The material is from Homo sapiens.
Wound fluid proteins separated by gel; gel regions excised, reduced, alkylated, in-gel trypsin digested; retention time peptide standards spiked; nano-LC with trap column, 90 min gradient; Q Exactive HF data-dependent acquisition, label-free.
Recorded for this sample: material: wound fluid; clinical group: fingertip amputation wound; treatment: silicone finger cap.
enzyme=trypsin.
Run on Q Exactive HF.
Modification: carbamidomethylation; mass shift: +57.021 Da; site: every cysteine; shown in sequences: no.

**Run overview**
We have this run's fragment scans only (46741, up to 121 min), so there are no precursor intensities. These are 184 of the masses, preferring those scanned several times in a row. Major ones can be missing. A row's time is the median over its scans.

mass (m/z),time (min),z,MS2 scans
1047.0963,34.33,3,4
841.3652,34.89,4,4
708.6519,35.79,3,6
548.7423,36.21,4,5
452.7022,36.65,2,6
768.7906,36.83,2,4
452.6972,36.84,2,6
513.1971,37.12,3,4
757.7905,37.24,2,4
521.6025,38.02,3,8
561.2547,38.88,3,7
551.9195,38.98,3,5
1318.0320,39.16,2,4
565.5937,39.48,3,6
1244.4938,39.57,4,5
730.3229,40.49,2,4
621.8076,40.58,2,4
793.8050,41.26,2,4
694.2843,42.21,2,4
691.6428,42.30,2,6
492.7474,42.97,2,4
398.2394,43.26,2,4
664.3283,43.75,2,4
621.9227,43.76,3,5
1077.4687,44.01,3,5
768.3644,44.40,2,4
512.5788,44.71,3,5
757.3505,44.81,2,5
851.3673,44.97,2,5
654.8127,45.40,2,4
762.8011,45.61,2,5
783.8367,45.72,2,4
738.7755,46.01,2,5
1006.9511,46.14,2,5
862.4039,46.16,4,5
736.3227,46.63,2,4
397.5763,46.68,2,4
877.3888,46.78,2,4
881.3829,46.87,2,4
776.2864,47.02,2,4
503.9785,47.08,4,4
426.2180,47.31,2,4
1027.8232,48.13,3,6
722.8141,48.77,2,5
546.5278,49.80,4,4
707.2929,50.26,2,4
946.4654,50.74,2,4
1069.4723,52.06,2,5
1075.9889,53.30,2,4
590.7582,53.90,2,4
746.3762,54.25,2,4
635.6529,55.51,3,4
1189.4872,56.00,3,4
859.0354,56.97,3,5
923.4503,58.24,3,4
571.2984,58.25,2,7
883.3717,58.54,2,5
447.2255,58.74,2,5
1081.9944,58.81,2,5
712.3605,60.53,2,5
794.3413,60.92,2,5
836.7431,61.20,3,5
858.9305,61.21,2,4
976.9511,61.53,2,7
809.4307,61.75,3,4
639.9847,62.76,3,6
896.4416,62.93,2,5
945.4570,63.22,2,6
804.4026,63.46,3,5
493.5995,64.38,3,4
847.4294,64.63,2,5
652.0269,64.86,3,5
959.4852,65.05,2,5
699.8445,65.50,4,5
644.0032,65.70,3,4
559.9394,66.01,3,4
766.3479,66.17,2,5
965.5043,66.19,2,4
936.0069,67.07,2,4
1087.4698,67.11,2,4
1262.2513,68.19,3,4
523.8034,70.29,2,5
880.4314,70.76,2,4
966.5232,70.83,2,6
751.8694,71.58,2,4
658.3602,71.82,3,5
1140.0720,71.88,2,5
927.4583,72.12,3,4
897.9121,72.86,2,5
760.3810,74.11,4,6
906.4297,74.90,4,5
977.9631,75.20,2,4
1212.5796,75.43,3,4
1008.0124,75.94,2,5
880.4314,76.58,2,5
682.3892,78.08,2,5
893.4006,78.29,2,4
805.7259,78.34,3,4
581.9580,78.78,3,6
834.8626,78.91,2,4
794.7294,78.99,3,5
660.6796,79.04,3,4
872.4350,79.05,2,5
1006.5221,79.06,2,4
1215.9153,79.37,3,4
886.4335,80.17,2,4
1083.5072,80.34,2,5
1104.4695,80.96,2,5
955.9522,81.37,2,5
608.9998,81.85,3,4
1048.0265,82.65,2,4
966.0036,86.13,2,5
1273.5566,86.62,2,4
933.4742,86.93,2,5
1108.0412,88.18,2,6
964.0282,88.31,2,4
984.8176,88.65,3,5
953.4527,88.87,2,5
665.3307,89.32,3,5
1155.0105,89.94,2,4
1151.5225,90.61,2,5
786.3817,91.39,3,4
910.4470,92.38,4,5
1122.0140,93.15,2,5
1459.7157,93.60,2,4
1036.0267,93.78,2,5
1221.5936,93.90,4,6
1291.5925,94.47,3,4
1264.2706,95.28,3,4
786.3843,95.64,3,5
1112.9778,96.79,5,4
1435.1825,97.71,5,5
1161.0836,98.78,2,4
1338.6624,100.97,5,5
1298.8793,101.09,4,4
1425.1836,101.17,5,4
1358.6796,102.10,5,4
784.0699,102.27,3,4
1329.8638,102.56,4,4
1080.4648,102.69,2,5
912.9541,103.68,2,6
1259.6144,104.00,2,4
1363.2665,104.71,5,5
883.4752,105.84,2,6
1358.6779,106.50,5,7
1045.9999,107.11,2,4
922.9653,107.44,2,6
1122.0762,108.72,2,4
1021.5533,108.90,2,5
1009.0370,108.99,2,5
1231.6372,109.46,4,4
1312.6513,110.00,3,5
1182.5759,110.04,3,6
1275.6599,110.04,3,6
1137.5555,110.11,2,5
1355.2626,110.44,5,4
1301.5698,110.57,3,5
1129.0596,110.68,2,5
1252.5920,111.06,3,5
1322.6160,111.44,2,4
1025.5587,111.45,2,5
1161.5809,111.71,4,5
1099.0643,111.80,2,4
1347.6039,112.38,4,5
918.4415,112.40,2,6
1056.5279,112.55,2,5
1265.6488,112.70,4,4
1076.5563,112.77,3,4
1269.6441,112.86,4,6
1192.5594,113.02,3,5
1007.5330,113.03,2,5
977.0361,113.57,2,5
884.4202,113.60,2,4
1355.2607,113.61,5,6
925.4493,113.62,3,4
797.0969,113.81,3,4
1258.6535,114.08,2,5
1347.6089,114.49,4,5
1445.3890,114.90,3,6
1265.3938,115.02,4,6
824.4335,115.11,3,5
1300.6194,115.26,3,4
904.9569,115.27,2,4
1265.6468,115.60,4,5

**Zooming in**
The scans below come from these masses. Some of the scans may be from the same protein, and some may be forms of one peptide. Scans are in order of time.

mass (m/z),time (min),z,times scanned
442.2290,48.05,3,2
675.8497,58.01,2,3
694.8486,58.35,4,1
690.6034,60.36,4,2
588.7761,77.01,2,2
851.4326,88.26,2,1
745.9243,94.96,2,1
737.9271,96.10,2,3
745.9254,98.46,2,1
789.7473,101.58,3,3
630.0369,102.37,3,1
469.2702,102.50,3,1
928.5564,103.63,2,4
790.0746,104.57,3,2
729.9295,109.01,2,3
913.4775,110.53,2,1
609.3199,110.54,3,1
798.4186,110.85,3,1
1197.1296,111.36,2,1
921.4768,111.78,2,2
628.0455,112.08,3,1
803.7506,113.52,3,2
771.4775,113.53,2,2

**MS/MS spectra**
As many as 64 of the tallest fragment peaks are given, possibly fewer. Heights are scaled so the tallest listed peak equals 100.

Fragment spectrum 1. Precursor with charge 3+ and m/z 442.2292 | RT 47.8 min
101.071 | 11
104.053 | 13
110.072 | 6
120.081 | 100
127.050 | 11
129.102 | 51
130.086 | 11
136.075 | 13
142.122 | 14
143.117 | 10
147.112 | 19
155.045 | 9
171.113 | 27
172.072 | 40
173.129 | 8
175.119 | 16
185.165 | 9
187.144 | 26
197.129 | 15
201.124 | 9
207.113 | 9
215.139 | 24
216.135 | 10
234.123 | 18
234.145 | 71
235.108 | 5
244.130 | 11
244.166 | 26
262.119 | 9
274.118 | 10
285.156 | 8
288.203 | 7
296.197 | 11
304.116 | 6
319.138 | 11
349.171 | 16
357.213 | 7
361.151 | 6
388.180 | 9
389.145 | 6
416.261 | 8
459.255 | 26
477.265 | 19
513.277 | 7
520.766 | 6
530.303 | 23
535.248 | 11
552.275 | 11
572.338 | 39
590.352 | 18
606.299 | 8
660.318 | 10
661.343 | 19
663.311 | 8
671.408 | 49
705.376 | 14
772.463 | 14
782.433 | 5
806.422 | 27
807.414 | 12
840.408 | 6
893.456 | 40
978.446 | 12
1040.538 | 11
ID: IGNFSTDIKDSK (firm)
From: Plastin-2 (LCP1, P13796)
Interpreted peaks:
- 120.081: immonium F
- 129.102: y1-H2O+
- 130.086: y1-NH3+
- 143.117: a2+
- 147.112: y1+
- 171.113: b2+
- 172.072: internal GN
- 207.113: internal FS-CO
- 216.135: y2-H2O+
- 234.123: internal NF-CO
- 234.145: y2+
- 235.108: internal FS
- 262.119: internal NF
- 285.156: b3+
- 304.116: internal STD
- 319.138: internal GNF
- 349.171: y3+
- 357.213: internal DIK
- 459.255: y4-H2O+
- 477.265: y4+
- 520.766: y9++
- 572.338: y5-H2O+
- 590.352: y5+
- 606.299: y11++
- 705.376: y6+
- 806.422: y7+
- 893.456: y8+
Looks chimeric with: KDSGFQMNQLR (3+), giving y1+ 175.119, b2+ 244.130, y2+ 288.203, b4+ 388.180, y3+ 416.261, y4+ 530.303, b5+ 535.248, y5+ 661.343, b6+ 663.311

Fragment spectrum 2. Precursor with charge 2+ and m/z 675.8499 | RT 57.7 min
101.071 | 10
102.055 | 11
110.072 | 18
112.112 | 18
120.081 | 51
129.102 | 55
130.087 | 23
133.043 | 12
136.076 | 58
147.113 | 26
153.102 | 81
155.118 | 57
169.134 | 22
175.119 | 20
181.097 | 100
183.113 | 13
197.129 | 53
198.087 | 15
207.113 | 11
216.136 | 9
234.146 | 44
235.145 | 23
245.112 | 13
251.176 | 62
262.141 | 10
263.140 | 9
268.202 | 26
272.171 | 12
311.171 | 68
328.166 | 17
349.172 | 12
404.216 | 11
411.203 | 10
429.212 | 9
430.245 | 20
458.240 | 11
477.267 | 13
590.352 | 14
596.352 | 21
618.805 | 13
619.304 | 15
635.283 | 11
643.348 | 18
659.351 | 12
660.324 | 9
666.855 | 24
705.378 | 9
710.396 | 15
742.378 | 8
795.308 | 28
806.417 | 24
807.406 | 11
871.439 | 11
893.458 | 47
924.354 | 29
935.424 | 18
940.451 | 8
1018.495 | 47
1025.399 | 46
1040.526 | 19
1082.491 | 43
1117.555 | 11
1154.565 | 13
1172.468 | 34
Relative to scan 1, the neutral mass is about 26.02 Da heavier. Shared peaks include that scan's y1+, y2+, y3+, y4+, y5+, y6+ and y8+. Moved by the same mass: scan 1's b2+ to 197.129, b3+ to 311.171.
ID: [Delta:H(2)C(2)]-IGNFSTDIKDSK (tentative)
From: Plastin-2 (LCP1, P13796), if the peptide is right
Interpreted peaks:
- 112.112: a1+
- 120.081: immonium F
- 129.102: y1-H2O+
- 130.087: y1-NH3+
- 147.113: y1+
- 169.134: a2+
- 197.129: b2+
- 216.136: y2-H2O+
- 234.146: y2+
- 311.171: b3+
- 349.172: y3+
- 430.245: a4+
- 458.240: b4+
- 477.267: y4+
- 590.352: y5+
- 705.378: y6+
- 893.458: y8+
- 1040.526: y9+
- 1117.555: b10+
- 1154.565: y10+

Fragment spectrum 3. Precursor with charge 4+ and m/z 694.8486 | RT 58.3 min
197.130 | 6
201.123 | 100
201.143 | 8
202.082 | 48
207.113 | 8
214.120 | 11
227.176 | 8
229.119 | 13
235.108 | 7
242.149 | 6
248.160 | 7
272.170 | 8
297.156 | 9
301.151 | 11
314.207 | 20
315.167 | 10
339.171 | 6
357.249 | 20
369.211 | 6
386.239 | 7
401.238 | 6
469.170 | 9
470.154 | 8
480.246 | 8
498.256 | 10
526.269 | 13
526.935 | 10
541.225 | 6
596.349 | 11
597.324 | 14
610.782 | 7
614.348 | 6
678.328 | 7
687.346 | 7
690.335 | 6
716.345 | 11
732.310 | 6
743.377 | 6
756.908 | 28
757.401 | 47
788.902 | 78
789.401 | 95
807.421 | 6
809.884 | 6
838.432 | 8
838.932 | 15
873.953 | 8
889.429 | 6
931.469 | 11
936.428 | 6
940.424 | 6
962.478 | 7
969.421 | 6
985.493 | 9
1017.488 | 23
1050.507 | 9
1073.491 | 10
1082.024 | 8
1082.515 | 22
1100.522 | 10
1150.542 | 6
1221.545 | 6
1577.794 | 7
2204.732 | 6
ID: SLLSNVEGDNAVPM[Oxidation]QHNN[Deamidated]RPTQPLK (speculative) / SLLSNVEGDNAVPM[Oxidation]QHN[Deamidated]NRPTQPLK (speculative) / SLLSNVEGDNAVPM[Oxidation]Q[Deamidated]HNNRPTQPLK (speculative) / SLLSNVEGDNAVPM[Oxidation]QHNNRPTQ[Deamidated]PLK (speculative)
Too few site-determining ions to place the modification firmly.
From: Carbonic anhydrase 1 (CA1, P00915), if the peptide is right
Interpreted peaks for the leading candidate:
- 197.130: internal VP
- 201.123: b2+
- 202.082: internal SN
- 214.120: internal NV
- 227.176: internal LL
- 229.119: internal VE
- 297.156: internal LSN-H2O
- 301.151: internal SNV
- 314.207: b3+
- 315.167: internal LSN
- 357.249: y3+
- 401.238: b4+
- 498.256: b5-NH3+
- 596.349: b6-H2O+
- 597.324: b6-NH3+
- 614.348: b6+
- 690.335: p-H2O++++
- 757.401: y13-CH4SO++
- 789.401: y13++
- 838.932: y14++
- 931.469: y16++
- 969.421: b18++
- 985.493: y18-CH4SO++
- 1017.488: y18++
- 1073.491: y19-NH3++
- 1082.024: y19++
- 1082.515: b11-H2O+
- 1100.522: b11+
- 1577.794: y13+

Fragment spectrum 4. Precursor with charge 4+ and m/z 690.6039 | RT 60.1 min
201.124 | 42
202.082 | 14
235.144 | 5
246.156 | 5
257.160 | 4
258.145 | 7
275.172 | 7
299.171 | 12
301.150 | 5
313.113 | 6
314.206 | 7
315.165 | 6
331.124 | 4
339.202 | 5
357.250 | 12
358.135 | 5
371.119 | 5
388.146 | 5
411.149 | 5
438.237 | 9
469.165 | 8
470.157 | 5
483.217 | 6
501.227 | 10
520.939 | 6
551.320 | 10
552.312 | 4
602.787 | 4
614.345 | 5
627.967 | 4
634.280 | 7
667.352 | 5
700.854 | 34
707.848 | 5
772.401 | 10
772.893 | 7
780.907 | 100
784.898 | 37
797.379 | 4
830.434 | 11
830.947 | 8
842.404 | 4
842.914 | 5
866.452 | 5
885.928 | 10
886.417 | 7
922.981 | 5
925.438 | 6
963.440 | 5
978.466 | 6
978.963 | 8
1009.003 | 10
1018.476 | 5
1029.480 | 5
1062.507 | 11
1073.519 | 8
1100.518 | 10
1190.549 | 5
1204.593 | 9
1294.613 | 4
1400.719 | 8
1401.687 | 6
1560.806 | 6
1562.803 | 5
ID: SLLSNVEGDNAVPMQHNNRPTQPLK (good)
From: Carbonic anhydrase 1 (CA1, P00915)
Interpreted peaks:
- 201.124: b2+
- 301.150: internal SNV
- 314.206: b3+
- 315.165: internal LSN
- 339.202: internal QPL
- 357.250: y3+
- 358.135: internal GDNA
- 520.939: y13+++
- 614.345: b6+
- 772.401: y13-NH3++
- 780.907: y13++
- 830.434: y14++
- 922.981: y16++
- 1009.003: y18++
- 1029.480: b10+
- 1073.519: y19++
- 1100.518: b11+
- 1560.806: y13+
Looks chimeric with: LGQSDPAPLQHQMDIYQK (3+), giving y2+ 275.172, b3+ 299.171, b5+ 501.227, y4+ 551.320, y6+ 797.379, y7+ 925.438, y8+ 1062.507

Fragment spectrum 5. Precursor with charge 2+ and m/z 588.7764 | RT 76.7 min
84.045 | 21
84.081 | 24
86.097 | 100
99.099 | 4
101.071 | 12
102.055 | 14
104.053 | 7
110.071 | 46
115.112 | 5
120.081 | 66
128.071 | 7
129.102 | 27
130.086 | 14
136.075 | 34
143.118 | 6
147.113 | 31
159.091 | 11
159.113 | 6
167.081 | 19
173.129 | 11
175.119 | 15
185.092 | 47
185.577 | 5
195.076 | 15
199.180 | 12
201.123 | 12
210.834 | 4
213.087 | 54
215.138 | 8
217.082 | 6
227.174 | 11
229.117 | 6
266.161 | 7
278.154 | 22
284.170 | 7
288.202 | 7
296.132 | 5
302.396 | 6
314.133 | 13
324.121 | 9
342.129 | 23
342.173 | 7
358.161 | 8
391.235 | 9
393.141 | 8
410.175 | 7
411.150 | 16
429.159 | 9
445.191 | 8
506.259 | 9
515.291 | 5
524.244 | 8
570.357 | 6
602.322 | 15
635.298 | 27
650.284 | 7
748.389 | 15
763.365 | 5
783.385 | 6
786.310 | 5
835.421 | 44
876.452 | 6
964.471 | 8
ID: [Delta:H(2)C(2)]-EGESLEDLMK (fair)
From: Plastin-2 (LCP1, P13796), if the peptide is right
Interpreted peaks:
- 84.045: immonium E-H2O
- 84.081: immonium K-NH3
- 86.097: immonium L/I
- 102.055: immonium E
- 104.053: immonium M
- 128.071: a1+
- 129.102: y1-H2O+
- 130.086: y1-NH3+
- 147.113: y1+
- 173.129: internal SL-CO
- 185.092: a2+
- 195.076: b2-H2O+
- 201.123: internal SL
- 213.087: b2+
- 217.082: internal ES
- 229.117: internal DL
- 278.154: y2+
- 314.133: a3+
- 324.121: b3-H2O+
- 342.129: b3+
- 358.161: internal LED
- 391.235: y3+
- 411.150: b4-H2O+
- 429.159: b4+
- 445.191: internal SLED
- 506.259: y4+
- 635.298: y5+
- 748.389: y6+
- 786.310: b7+
- 835.421: y7+
- 964.471: y8+

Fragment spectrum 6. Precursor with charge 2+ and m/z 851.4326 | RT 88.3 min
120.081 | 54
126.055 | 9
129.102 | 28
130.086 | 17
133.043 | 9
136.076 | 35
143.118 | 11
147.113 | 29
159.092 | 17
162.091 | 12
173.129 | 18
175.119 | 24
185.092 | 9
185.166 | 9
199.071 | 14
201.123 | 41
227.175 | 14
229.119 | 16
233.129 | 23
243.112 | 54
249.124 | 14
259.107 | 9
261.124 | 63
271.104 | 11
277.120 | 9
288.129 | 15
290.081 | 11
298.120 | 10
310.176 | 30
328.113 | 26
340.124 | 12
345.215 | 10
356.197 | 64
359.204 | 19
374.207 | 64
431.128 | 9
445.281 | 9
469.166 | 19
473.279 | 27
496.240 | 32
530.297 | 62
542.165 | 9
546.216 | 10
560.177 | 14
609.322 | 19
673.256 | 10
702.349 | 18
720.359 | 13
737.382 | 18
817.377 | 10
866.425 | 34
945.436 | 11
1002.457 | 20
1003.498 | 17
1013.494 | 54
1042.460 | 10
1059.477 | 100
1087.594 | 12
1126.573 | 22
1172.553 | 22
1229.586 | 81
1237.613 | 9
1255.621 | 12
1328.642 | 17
ID: [Delta:H(2)C(2)]-FSLVGIGGQDLNEGNR (good)
From: Plastin-2 (LCP1, P13796)
Interpreted peaks:
- 120.081: immonium F
- 173.129: internal SL-CO
- 175.119: y1+
- 201.123: internal SL
- 229.119: internal DL
- 233.129: a2+
- 243.112: b2-H2O+
- 261.124: b2+
- 356.197: b3-H2O+
- 374.207: b3+
- 445.281: a4+
- 473.279: b4+
- 530.297: b5+
- 702.349: y6+
- 817.377: y7+
- 945.436: y8+
- 1002.457: y9+
- 1042.460: y10-NH3+
- 1059.477: y10+
- 1172.553: y11+
- 1229.586: y12+
- 1328.642: y13+

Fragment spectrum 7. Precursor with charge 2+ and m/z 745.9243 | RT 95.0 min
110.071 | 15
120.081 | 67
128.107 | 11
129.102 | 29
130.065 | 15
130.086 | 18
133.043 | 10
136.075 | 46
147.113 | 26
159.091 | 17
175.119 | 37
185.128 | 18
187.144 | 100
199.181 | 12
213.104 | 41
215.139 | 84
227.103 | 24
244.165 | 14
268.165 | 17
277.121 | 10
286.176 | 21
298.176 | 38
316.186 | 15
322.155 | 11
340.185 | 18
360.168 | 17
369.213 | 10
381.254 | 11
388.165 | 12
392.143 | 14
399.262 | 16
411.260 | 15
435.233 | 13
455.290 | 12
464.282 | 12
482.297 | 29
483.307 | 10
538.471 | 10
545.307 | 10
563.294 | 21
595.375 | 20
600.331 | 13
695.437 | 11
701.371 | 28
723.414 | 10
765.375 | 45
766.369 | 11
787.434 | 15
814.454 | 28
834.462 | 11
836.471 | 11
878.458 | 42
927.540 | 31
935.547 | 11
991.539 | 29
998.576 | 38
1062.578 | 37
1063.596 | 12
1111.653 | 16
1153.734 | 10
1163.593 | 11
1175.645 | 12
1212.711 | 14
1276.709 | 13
ID: TLTLALIW[Oxidation]QLM[Oxidation]R (good)
From: Plastin-2 (LCP1, P13796)
Interpreted peaks:
- 159.091: immonium W
- 175.119: y1+
- 185.128: internal LA
- 187.144: a2+
- 215.139: b2+
- 268.165: internal TLA-H2O
- 286.176: internal TLA
- 298.176: b3-H2O+
- 316.186: b3+
- 322.155: y2+
- 399.262: internal LTLA
- 411.260: b4-H2O+
- 435.233: y3+
- 482.297: b5-H2O+
- 563.294: y4+
- 595.375: b6-H2O+
- 701.371: y5-CH4SO+
- 765.375: y5+
- 814.454: y6-CH4SO+
- 878.458: y6+
- 927.540: y7-CH4SO+
- 991.539: y7+
- 998.576: y8-CH4SO+
- 1062.578: y8+
- 1175.645: y9+
- 1212.711: y10-CH4SO+
- 1276.709: y10+

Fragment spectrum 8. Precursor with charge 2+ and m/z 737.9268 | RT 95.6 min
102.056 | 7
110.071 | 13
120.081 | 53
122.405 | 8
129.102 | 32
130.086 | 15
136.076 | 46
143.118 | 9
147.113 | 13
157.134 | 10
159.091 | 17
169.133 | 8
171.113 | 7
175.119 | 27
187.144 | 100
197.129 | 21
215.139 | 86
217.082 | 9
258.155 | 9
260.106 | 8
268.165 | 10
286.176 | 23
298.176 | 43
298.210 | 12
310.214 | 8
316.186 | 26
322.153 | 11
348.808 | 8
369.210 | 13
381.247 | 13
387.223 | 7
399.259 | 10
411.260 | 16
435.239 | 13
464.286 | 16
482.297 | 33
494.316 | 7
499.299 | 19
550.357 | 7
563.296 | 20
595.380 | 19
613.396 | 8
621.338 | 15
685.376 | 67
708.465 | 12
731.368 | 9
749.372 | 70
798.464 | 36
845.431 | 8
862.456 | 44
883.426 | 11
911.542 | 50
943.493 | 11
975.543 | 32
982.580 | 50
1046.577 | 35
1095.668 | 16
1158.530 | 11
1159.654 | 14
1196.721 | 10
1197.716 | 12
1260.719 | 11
Against scan 7, the neutral mass is about 16.00 Da lighter. The peaks in common include scan 7's b2+, b3+, y1+, y2+, y3+ and y4+. Shifted by that mass: scan 7's y5+ to 749.372, y6+ to 862.456, y7+ to 975.543, y8+ to 1046.577, y9+ to 1159.654.
ID: TLTLALIWQLM[Oxidation]R (firm)
From: Plastin-2 (LCP1, P13796)
Interpreted peaks:
- 159.091: immonium W
- 175.119: y1+
- 187.144: a2+
- 197.129: b2-H2O+
- 215.139: b2+
- 258.155: y2-CH4SO+
- 268.165: internal TLA-H2O
- 286.176: internal TLA
- 298.176: b3-H2O+
- 298.210: internal LAL
- 316.186: b3+
- 322.153: y2+
- 399.259: internal LTLA
- 411.260: b4-H2O+
- 435.239: y3+
- 482.297: b5-H2O+
- 499.299: y4-CH4SO+
- 563.296: y4+
- 595.380: b6-H2O+
- 613.396: b6+
- 685.376: y5-CH4SO+
- 708.465: b7-H2O+
- 749.372: y5+
- 798.464: y6-CH4SO+
- 845.431: y6-NH3+
- 862.456: y6+
- 911.542: y7-CH4SO+
- 975.543: y7+
- 982.580: y8-CH4SO+
- 1046.577: y8+
- 1095.668: y9-CH4SO+
- 1159.654: y9+
- 1260.719: y10+

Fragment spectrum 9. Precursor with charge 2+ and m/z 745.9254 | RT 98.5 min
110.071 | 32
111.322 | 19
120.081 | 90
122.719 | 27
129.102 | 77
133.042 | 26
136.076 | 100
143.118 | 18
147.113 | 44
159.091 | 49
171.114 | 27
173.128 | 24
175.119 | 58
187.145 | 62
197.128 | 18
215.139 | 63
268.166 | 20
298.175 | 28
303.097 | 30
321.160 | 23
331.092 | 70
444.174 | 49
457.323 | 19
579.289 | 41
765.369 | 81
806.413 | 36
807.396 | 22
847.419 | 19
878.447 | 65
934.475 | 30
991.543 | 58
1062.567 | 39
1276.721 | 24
Same precursor as scan 7, but 4 min later. A modification may sit on another residue here, which would move the fragments between the two sites. The peaks in common include scan 7's b2+, y1+, y5+, y6+, y7+, y8+ and y10+.
ID: TLTLALIWQLM[Dioxidation]R (good)
From: Plastin-2 (LCP1, P13796)
Interpreted peaks:
- 159.091: immonium W
- 175.119: y1+
- 187.145: a2+
- 197.128: b2-H2O+
- 215.139: b2+
- 298.175: b3-H2O+
- 579.289: y4+
- 765.369: y5+
- 878.447: y6+
- 991.543: y7+
- 1062.567: y8+
- 1276.721: y10+

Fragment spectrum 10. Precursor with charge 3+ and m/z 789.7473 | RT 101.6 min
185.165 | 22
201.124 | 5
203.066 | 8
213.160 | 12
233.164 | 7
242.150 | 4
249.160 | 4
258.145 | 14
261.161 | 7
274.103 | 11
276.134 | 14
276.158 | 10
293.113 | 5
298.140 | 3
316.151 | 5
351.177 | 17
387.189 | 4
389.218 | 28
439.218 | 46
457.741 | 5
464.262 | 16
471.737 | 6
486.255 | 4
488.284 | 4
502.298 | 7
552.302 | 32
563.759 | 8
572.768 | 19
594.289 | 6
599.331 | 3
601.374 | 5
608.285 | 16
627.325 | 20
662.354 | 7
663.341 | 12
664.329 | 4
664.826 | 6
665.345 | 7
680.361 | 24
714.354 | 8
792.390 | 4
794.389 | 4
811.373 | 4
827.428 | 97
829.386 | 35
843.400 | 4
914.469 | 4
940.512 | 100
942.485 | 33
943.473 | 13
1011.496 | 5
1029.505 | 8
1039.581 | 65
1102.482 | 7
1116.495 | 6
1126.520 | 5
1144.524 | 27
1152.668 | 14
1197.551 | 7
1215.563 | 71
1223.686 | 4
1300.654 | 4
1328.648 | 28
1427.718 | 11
ID: VNHLYSDLSDALVIFQLYEK (firm)
From: Plastin-2 (LCP1, P13796)
Interpreted peaks:
- 185.165: internal LV-CO
- 201.124: internal LS
- 203.066: internal SD
- 213.160: internal LV
- 233.164: internal IF-CO
- 242.150: internal QL
- 258.145: y2-H2O+
- 261.161: internal IF
- 274.103: internal SDA
- 276.134: internal FQ
- 276.158: y2+
- 293.113: internal YE
- 298.140: internal SDL-H2O
- 316.151: internal SDL
- 351.177: b3+
- 387.189: internal LSDA
- 389.218: internal IFQ
- 439.218: y3+
- 464.262: b4+
- 471.737: b8++
- 488.284: internal VIFQ
- 552.302: y4+
- 563.759: b10-H2O++
- 572.768: b10++
- 599.331: a5+
- 608.285: b11++
- 627.325: b5+
- 662.354: y5-H2O+
- 663.341: y5-NH3+
- 664.826: b12++
- 680.361: y5+
- 714.354: b6+
- 811.373: b7-H2O+
- 827.428: y6+
- 829.386: b7+
- 940.512: y7+
- 943.473: y16-H2O++
- 1011.496: b9-H2O+
- 1029.505: b9+
- 1039.581: y8+
- 1126.520: b10-H2O+
- 1144.524: b10+
- 1152.668: y9+
- 1197.551: b11-H2O+
- 1215.563: b11+
- 1300.654: a12+
- 1328.648: b12+
- 1427.718: b13+

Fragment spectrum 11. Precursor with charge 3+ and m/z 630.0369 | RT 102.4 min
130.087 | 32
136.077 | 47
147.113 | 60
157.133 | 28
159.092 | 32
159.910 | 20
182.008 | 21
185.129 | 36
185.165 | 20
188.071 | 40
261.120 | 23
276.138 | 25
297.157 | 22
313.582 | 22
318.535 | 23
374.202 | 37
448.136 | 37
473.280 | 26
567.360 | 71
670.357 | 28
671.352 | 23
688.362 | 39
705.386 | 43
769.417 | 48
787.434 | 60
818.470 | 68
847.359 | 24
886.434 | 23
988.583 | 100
ID: EGKPYLVLGLLW[Dioxidation]QVIK (speculative)
From: Plastin-2 (LCP1, P13796), if the peptide is right
Interpreted peaks:
- 130.087: y1-NH3+
- 136.077: immonium Y
- 147.113: y1+
- 159.092: immonium W
- 261.120: internal PY
- 297.157: b3-H2O+
- 670.357: b6-H2O+
- 671.352: b6-NH3+
- 688.362: b6+
- 705.386: y5+
- 769.417: b7-H2O+
- 787.434: b7+
- 818.470: y6+
- 988.583: y8+

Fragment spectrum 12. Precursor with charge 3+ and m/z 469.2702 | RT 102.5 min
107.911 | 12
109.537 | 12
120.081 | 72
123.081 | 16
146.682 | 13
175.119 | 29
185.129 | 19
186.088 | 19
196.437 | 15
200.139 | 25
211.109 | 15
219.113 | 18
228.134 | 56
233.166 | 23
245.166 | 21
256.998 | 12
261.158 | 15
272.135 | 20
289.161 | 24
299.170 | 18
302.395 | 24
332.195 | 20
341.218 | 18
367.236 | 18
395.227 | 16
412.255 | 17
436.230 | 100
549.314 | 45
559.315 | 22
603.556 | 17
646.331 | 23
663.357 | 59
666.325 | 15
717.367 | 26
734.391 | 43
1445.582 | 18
ID: LNLAFIANLFNR (firm)
From: Plastin-2 (LCP1, P13796)
Interpreted peaks:
- 120.081: immonium F
- 175.119: y1+
- 185.129: internal LA
- 186.088: internal AN
- 200.139: a2+
- 211.109: b2-NH3+
- 219.113: internal AF
- 228.134: b2+
- 233.166: internal FI-CO
- 261.158: internal FI
- 272.135: y2-NH3+
- 289.161: y2+
- 299.170: internal NLA
- 332.195: internal LAF
- 341.218: b3+
- 395.227: b4-NH3+
- 412.255: b4+
- 436.230: y3+
- 549.314: y4+
- 646.331: y5-NH3+
- 663.357: y5+
- 717.367: y6-NH3+
- 734.391: y6+

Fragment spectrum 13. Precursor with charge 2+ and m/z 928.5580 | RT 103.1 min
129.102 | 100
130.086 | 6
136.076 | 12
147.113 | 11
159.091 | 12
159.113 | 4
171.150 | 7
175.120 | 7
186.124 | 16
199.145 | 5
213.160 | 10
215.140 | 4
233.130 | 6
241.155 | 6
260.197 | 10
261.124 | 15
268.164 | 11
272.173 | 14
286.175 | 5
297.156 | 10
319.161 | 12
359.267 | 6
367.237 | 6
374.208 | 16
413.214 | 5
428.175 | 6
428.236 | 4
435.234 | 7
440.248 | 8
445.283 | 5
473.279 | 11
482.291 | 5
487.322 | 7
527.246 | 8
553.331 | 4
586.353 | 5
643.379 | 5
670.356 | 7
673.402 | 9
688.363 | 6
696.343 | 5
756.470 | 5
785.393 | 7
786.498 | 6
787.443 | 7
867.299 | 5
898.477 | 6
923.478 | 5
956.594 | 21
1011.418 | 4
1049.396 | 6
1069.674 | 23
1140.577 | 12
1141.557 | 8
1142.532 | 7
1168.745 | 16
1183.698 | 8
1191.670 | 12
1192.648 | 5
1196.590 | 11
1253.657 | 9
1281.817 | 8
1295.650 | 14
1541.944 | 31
ID: EGKPYLVLGLLWQVIK (firm)
From: Plastin-2 (LCP1, P13796)
Interpreted peaks:
- 129.102: y1-H2O+
- 130.086: y1-NH3+
- 136.076: immonium Y
- 147.113: y1+
- 159.091: immonium W
- 260.197: y2+
- 297.156: b3-H2O+
- 359.267: y3+
- 374.208: internal PYL
- 487.322: y4+
- 643.379: internal PYLVLG
- 670.356: b6-H2O+
- 673.402: y5+
- 688.363: b6+
- 786.498: y6+
- 787.443: b7+
- 956.594: y8+
- 1069.674: y9+
- 1168.745: y10+
- 1183.698: b11+
- 1281.817: y11+
- 1541.944: y13+

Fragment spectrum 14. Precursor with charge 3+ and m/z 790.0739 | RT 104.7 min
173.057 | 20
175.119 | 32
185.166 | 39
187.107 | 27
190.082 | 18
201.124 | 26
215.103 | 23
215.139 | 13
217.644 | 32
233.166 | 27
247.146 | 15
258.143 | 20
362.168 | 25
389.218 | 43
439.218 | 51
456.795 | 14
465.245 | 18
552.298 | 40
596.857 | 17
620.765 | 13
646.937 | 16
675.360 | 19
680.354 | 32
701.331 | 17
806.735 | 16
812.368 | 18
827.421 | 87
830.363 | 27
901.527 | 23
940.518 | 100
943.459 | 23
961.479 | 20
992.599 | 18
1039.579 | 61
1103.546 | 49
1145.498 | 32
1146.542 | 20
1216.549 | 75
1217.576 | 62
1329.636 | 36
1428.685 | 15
Compared with scan 10, the neutral mass is about 0.98 Da heavier. Shared peaks include scan 10's y3+, y4+, y5+, y6+, y7+ and y8+. Moved by the same mass: scan 10's b4+ to 465.245, b7+ to 830.363, b10+ to 1145.498, b11+ to 1216.549, b12+ to 1329.636.
ID: VN[Deamidated]HLYSDLSDALVIFQLYEK (good)
From: Plastin-2 (LCP1, P13796)
Interpreted peaks:
- 187.107: a2+
- 201.124: internal LS
- 215.103: b2+
- 258.143: y2-H2O+
- 389.218: internal IFQ
- 439.218: y3+
- 465.245: b4+
- 552.298: y4+
- 680.354: y5+
- 812.368: b7-H2O+
- 827.421: y6+
- 830.363: b7+
- 940.518: y7+
- 943.459: b8+
- 1039.579: y8+
- 1145.498: b10+
- 1216.549: b11+
- 1329.636: b12+
- 1428.685: b13+

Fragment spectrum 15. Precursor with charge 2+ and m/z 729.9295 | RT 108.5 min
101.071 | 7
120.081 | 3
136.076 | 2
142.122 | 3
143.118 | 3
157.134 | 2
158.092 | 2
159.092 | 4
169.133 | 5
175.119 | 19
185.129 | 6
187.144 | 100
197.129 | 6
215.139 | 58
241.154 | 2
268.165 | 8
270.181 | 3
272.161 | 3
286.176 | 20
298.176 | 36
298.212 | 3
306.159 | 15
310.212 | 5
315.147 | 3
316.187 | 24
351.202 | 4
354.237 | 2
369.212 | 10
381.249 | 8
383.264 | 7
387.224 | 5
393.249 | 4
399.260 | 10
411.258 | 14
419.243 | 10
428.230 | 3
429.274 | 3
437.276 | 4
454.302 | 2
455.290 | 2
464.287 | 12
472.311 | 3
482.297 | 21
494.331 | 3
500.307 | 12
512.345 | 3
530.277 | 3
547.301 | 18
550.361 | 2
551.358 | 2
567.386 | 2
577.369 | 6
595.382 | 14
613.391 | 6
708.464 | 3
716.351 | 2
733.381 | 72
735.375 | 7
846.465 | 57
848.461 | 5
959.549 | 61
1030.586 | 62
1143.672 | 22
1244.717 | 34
Compared with scan 8, the neutral mass is about 15.99 Da lighter. The peaks in common include that scan's b2+, b3+, b6+ and y1+. Shifted by that mass: that scan's y2+ to 306.159, y3+ to 419.243, y4+ to 547.301, y5+ to 733.381, y6+ to 846.465.
ID: TLTLALIWQLMR (firm)
From: Plastin-2 (LCP1, P13796)
Interpreted peaks:
- 101.071: immonium Q
- 157.134: internal LA-CO
- 158.092: y1-NH3+
- 159.092: immonium W
- 175.119: y1+
- 185.129: internal LA
- 187.144: a2+
- 197.129: b2-H2O+
- 215.139: b2+
- 268.165: internal TLA-H2O
- 286.176: internal TLA
- 298.176: b3-H2O+
- 298.212: internal LAL
- 306.159: y2+
- 315.147: internal WQ
- 316.187: b3+
- 399.260: internal LTLA
- 411.258: b4-H2O+
- 419.243: y3+
- 428.230: internal IWQ
- 429.274: b4+
- 472.311: a5+
- 482.297: b5-H2O+
- 500.307: b5+
- 530.277: y4-NH3+
- 547.301: y4+
- 595.382: b6-H2O+
- 613.391: b6+
- 708.464: b7-H2O+
- 716.351: y5-NH3+
- 733.381: y5+
- 846.465: y6+
- 959.549: y7+
- 1030.586: y8+
- 1143.672: y9+
- 1244.717: y10+

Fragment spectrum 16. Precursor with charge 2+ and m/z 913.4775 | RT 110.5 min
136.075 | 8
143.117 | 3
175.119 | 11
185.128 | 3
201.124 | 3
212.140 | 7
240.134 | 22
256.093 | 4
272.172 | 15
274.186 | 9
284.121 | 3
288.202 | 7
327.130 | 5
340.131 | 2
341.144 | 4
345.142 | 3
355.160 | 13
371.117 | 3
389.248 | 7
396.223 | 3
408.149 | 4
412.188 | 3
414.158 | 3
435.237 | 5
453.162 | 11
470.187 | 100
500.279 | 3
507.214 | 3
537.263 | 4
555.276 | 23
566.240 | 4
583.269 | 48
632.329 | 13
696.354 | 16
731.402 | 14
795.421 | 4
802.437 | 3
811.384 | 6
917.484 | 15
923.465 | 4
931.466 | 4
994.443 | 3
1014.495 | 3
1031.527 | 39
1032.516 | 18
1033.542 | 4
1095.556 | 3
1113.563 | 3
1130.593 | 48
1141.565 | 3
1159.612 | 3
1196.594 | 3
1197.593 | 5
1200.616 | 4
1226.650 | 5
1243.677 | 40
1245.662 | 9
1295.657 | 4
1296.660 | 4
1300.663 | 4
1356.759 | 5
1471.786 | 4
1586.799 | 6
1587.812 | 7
ID: [Delta:H(2)C(2)]-VNDDIIVNWVNETLR (good)
From: Plastin-2 (LCP1, P13796)
Interpreted peaks:
- 175.119: y1+
- 212.140: a2+
- 240.134: b2+
- 288.202: y2+
- 327.130: internal NET-H2O
- 345.142: internal NET
- 355.160: b3+
- 389.248: y3+
- 453.162: b4-NH3+
- 470.187: b4+
- 500.279: y4-H2O+
- 555.276: a5+
- 566.240: b5-NH3+
- 583.269: b5+
- 632.329: y5+
- 696.354: b6+
- 731.402: y6+
- 795.421: b7+
- 917.484: y7+
- 1014.495: y8-NH3+
- 1031.527: y8+
- 1113.563: y9-NH3+
- 1130.593: y9+
- 1226.650: y10-NH3+
- 1243.677: y10+
- 1356.759: y11+
- 1471.786: y12+
- 1586.799: y13+
- 1587.812: y13+ 13C

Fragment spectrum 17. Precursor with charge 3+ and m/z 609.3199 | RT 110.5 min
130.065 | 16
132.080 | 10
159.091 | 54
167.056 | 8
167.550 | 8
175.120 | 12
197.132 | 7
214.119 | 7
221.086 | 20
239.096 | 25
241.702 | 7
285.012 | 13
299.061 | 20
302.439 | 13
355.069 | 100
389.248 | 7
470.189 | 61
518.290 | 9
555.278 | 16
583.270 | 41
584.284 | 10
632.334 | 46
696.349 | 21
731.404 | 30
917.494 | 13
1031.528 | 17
The same neutral mass as scan 16, in a different charge state and at about the same time. Recurring here: that scan's b5+, b6+, y1+, y3+, y5+, y6+, y7+ and y8+.
ID: [Delta:H(2)C(2)]-VNDDIIVNWVNETLR (good)
From: Plastin-2 (LCP1, P13796)
Interpreted peaks:
- 159.091: immonium W
- 175.120: y1+
- 214.119: internal VN
- 389.248: y3+
- 470.189: b4+
- 518.290: y4+
- 555.278: a5+
- 583.270: b5+
- 632.334: y5+
- 696.349: b6+
- 731.404: y6+
- 917.494: y7+
- 1031.528: y8+

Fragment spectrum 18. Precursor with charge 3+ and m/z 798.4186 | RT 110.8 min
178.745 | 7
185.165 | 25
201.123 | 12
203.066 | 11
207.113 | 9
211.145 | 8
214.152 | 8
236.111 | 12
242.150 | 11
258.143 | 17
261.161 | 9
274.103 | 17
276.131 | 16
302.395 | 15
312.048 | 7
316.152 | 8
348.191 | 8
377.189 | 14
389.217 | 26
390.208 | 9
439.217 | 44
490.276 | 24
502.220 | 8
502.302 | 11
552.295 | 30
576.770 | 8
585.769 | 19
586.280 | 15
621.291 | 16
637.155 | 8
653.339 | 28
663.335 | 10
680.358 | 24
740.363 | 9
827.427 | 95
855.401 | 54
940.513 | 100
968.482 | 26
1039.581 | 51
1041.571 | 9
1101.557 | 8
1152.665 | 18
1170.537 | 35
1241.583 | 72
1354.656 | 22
Against scan 10, the neutral mass is about 26.01 Da heavier. Shared peaks include scan 10's y3+, y4+, y5+, y6+, y7+, y8+ and y9+. Shifted by that mass: that scan's b3+ to 377.189, b4+ to 490.276, b5+ to 653.339, b6+ to 740.363, b7+ to 855.401.
ID: [Delta:H(2)C(2)]-VNHLYSDLSDALVIFQLYEK (tentative)
From: Plastin-2 (LCP1, P13796), if the peptide is right
Interpreted peaks:
- 201.123: internal LS
- 203.066: internal SD
- 214.152: internal QL-CO
- 242.150: internal QL
- 258.143: y2-H2O+
- 261.161: internal IF
- 274.103: internal SDA
- 276.131: internal FQ
- 316.152: internal SDL
- 377.189: b3+
- 389.217: internal IFQ
- 439.217: y3+
- 490.276: b4+
- 502.302: internal IFQL
- 552.295: y4+
- 576.770: b10-H2O++
- 585.769: b10++
- 621.291: b11++
- 653.339: b5+
- 663.335: y5-NH3+
- 680.358: y5+
- 740.363: b6+
- 827.427: y6+
- 855.401: b7+
- 940.513: y7+
- 968.482: b8+
- 1039.581: y8+
- 1152.665: y9+
- 1170.537: b10+
- 1241.583: b11+
- 1354.656: b12+

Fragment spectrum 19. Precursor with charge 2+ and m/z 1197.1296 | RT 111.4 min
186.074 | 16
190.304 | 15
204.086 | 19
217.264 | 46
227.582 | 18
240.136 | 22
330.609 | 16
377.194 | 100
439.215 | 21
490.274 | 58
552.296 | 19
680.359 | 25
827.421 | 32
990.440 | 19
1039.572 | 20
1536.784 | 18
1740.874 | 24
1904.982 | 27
ID: [Delta:H(2)C(2)]-VNHLYSDLSDALVIFQLYEK (tentative)
From: Plastin-2 (LCP1, P13796), if the peptide is right
Interpreted peaks:
- 240.136: b2+
- 377.194: b3+
- 439.215: y3+
- 490.274: b4+
- 552.296: y4+
- 680.359: y5+
- 827.421: y6+
- 1039.572: y8+
- 1740.874: y15+

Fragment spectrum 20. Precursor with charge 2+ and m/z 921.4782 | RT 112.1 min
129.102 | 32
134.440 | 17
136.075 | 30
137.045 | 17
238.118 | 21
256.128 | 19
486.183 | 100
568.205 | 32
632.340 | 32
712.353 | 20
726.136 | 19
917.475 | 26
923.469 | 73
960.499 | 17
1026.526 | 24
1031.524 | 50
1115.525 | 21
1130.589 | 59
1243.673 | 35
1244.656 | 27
Compared with scan 16, this peptide measures about 16.00 Da heavier. The peaks in common include that scan's y5+, y7+, y8+, y9+ and y10+. Shifted by that mass: scan 16's b2+ to 256.128, b4+ to 486.183, b6+ to 712.353.
ID: [Acetyl]-VNDDIIVNWVNETLR (fair)
From: Plastin-2 (LCP1, P13796), if the peptide is right
Interpreted peaks:
- 238.118: b2-H2O+
- 256.128: b2+
- 486.183: b4+
- 632.340: y5+
- 712.353: b6+
- 917.475: y7+
- 1031.524: y8+
- 1130.589: y9+
- 1243.673: y10+

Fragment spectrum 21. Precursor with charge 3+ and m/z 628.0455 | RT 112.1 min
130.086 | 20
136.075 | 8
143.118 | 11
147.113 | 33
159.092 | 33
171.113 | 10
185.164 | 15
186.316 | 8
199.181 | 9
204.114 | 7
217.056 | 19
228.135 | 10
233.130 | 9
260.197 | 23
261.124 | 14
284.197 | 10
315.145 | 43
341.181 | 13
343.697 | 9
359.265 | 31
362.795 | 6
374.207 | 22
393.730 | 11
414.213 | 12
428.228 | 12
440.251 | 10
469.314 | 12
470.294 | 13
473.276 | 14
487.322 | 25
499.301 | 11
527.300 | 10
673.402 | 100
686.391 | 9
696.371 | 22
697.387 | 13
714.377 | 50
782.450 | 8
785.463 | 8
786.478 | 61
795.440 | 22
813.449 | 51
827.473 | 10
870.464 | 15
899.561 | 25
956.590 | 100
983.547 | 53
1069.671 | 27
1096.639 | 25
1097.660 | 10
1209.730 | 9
Compared with scan 13, this peptide measures about 26.01 Da heavier. Shared peaks include that scan's y1+, y2+, y3+, y4+, y5+, y8+ and y9+. Moved by the same mass: scan 13's b6+ to 714.377, b7+ to 813.449, b11+ to 1209.730.
ID: [Delta:H(2)C(2)]-EGKPYLVLGLLWQVIK (fair)
From: Plastin-2 (LCP1, P13796), if the peptide is right
Interpreted peaks:
- 130.086: y1-NH3+
- 136.075: immonium Y
- 143.118: internal LG-CO
- 147.113: y1+
- 159.092: immonium W
- 171.113: internal LG
- 228.135: internal QV
- 233.130: internal PY-CO
- 260.197: y2+
- 261.124: internal PY
- 284.197: internal LGL
- 315.145: internal WQ
- 341.181: b3+
- 359.265: y3+
- 374.207: internal PYL
- 414.213: internal WQV
- 428.228: internal LWQ
- 469.314: y4-H2O+
- 470.294: y4-NH3+
- 473.276: internal PYLV
- 487.322: y4+
- 527.300: internal LWQV
- 673.402: y5+
- 686.391: a6+
- 696.371: b6-H2O+
- 714.377: b6+
- 786.478: y6+
- 795.440: b7-H2O+
- 813.449: b7+
- 899.561: y7+
- 956.590: y8+
- 983.547: b9+
- 1069.671: y9+
- 1096.639: b10+
- 1209.730: b11+

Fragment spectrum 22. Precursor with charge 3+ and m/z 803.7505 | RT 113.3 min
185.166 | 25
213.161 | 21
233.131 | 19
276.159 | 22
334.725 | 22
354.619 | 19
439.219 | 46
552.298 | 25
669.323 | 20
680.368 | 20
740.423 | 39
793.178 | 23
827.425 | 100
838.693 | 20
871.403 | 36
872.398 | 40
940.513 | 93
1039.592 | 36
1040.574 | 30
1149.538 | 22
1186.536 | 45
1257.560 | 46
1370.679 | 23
ID: [Acetyl]-VNHLYSDLSDALVIFQLYEK (speculative)
From: Plastin-2 (LCP1, P13796), if the peptide is right
Interpreted peaks:
- 185.166: internal LV-CO
- 213.161: internal LV
- 276.159: y2+
- 439.219: y3+
- 552.298: y4+
- 669.323: b5+
- 680.368: y5+
- 827.425: y6+
- 871.403: b7+
- 940.513: y7+
- 1039.592: y8+
- 1186.536: b10+
- 1257.560: b11+
- 1370.679: b12+

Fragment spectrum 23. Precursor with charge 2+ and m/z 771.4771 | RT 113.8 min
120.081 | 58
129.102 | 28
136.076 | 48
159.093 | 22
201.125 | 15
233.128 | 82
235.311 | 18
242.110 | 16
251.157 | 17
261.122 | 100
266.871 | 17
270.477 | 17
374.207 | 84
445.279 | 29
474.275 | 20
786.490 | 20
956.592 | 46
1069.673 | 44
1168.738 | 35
Against scan 13, this peptide measures about 314.16 Da lighter. Recurring here: scan 13's y6+, y8+, y9+ and y10+. Shifted by that mass: that scan's b6+ to 374.207 (b3+ here).
ID: PYLVLGLLWQVIK (good)
From: Plastin-2 (LCP1, P13796)
Interpreted peaks:
- 129.102: y1-H2O+
- 136.076: immonium Y
- 159.093: immonium W
- 233.128: a2+
- 261.122: b2+
- 374.207: b3+
- 786.490: y6+
- 956.592: y8+
- 1069.673: y9+
- 1168.738: y10+

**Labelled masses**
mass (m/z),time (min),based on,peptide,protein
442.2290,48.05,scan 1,IGNFSTDIKDSK,LCP1
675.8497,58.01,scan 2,[Delta:H(2)C(2)]-IGNFSTDIKDSK (uncertain),"LCP1, if the peptide is right"
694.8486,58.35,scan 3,SLLSNVEGDNAVPM[Oxidation]QHNN[Deamidated]RPTQPLK (only a guess),"CA1, if the peptide is right"
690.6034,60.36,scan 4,SLLSNVEGDNAVPMQHNNRPTQPLK,CA1
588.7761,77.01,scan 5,[Delta:H(2)C(2)]-EGESLEDLMK (uncertain),"LCP1, if the peptide is right"
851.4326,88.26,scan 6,[Delta:H(2)C(2)]-FSLVGIGGQDLNEGNR,LCP1
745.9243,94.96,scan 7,TLTLALIW[Oxidation]QLM[Oxidation]R,LCP1
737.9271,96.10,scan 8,TLTLALIWQLM[Oxidation]R,LCP1
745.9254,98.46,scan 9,TLTLALIWQLM[Dioxidation]R,LCP1
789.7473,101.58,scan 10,VNHLYSDLSDALVIFQLYEK,LCP1
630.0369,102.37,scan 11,EGKPYLVLGLLW[Dioxidation]QVIK (only a guess),"LCP1, if the peptide is right"
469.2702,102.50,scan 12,LNLAFIANLFNR,LCP1
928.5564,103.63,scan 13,EGKPYLVLGLLWQVIK,LCP1
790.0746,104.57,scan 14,VN[Deamidated]HLYSDLSDALVIFQLYEK,LCP1
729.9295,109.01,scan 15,TLTLALIWQLMR,LCP1
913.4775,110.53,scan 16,[Delta:H(2)C(2)]-VNDDIIVNWVNETLR,LCP1
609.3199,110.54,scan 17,[Delta:H(2)C(2)]-VNDDIIVNWVNETLR,LCP1
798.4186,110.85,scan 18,[Delta:H(2)C(2)]-VNHLYSDLSDALVIFQLYEK (uncertain),"LCP1, if the peptide is right"
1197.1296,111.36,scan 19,[Delta:H(2)C(2)]-VNHLYSDLSDALVIFQLYEK (only a guess),"LCP1, if the peptide is right"
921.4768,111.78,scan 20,[Acetyl]-VNDDIIVNWVNETLR (uncertain),"LCP1, if the peptide is right"
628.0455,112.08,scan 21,[Delta:H(2)C(2)]-EGKPYLVLGLLWQVIK (uncertain),"LCP1, if the peptide is right"
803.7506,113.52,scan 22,[Acetyl]-VNHLYSDLSDALVIFQLYEK (only a guess),"LCP1, if the peptide is right"
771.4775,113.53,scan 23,PYLVLGLLWQVIK,LCP1

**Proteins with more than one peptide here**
- Scans 1, 6, 7, 8, 9, 10, 12, 13, 14, 15, 16, 17 and 23: 8 peptides of Plastin-2 (LCP1, P13796). These scans cover residues 218-233, 286-297, 362-373, 413-432, 473-500 and 516-530 of its 627 residues. Scans 2, 5, 11, 18, 19, 20, 21 and 22 may belong here too.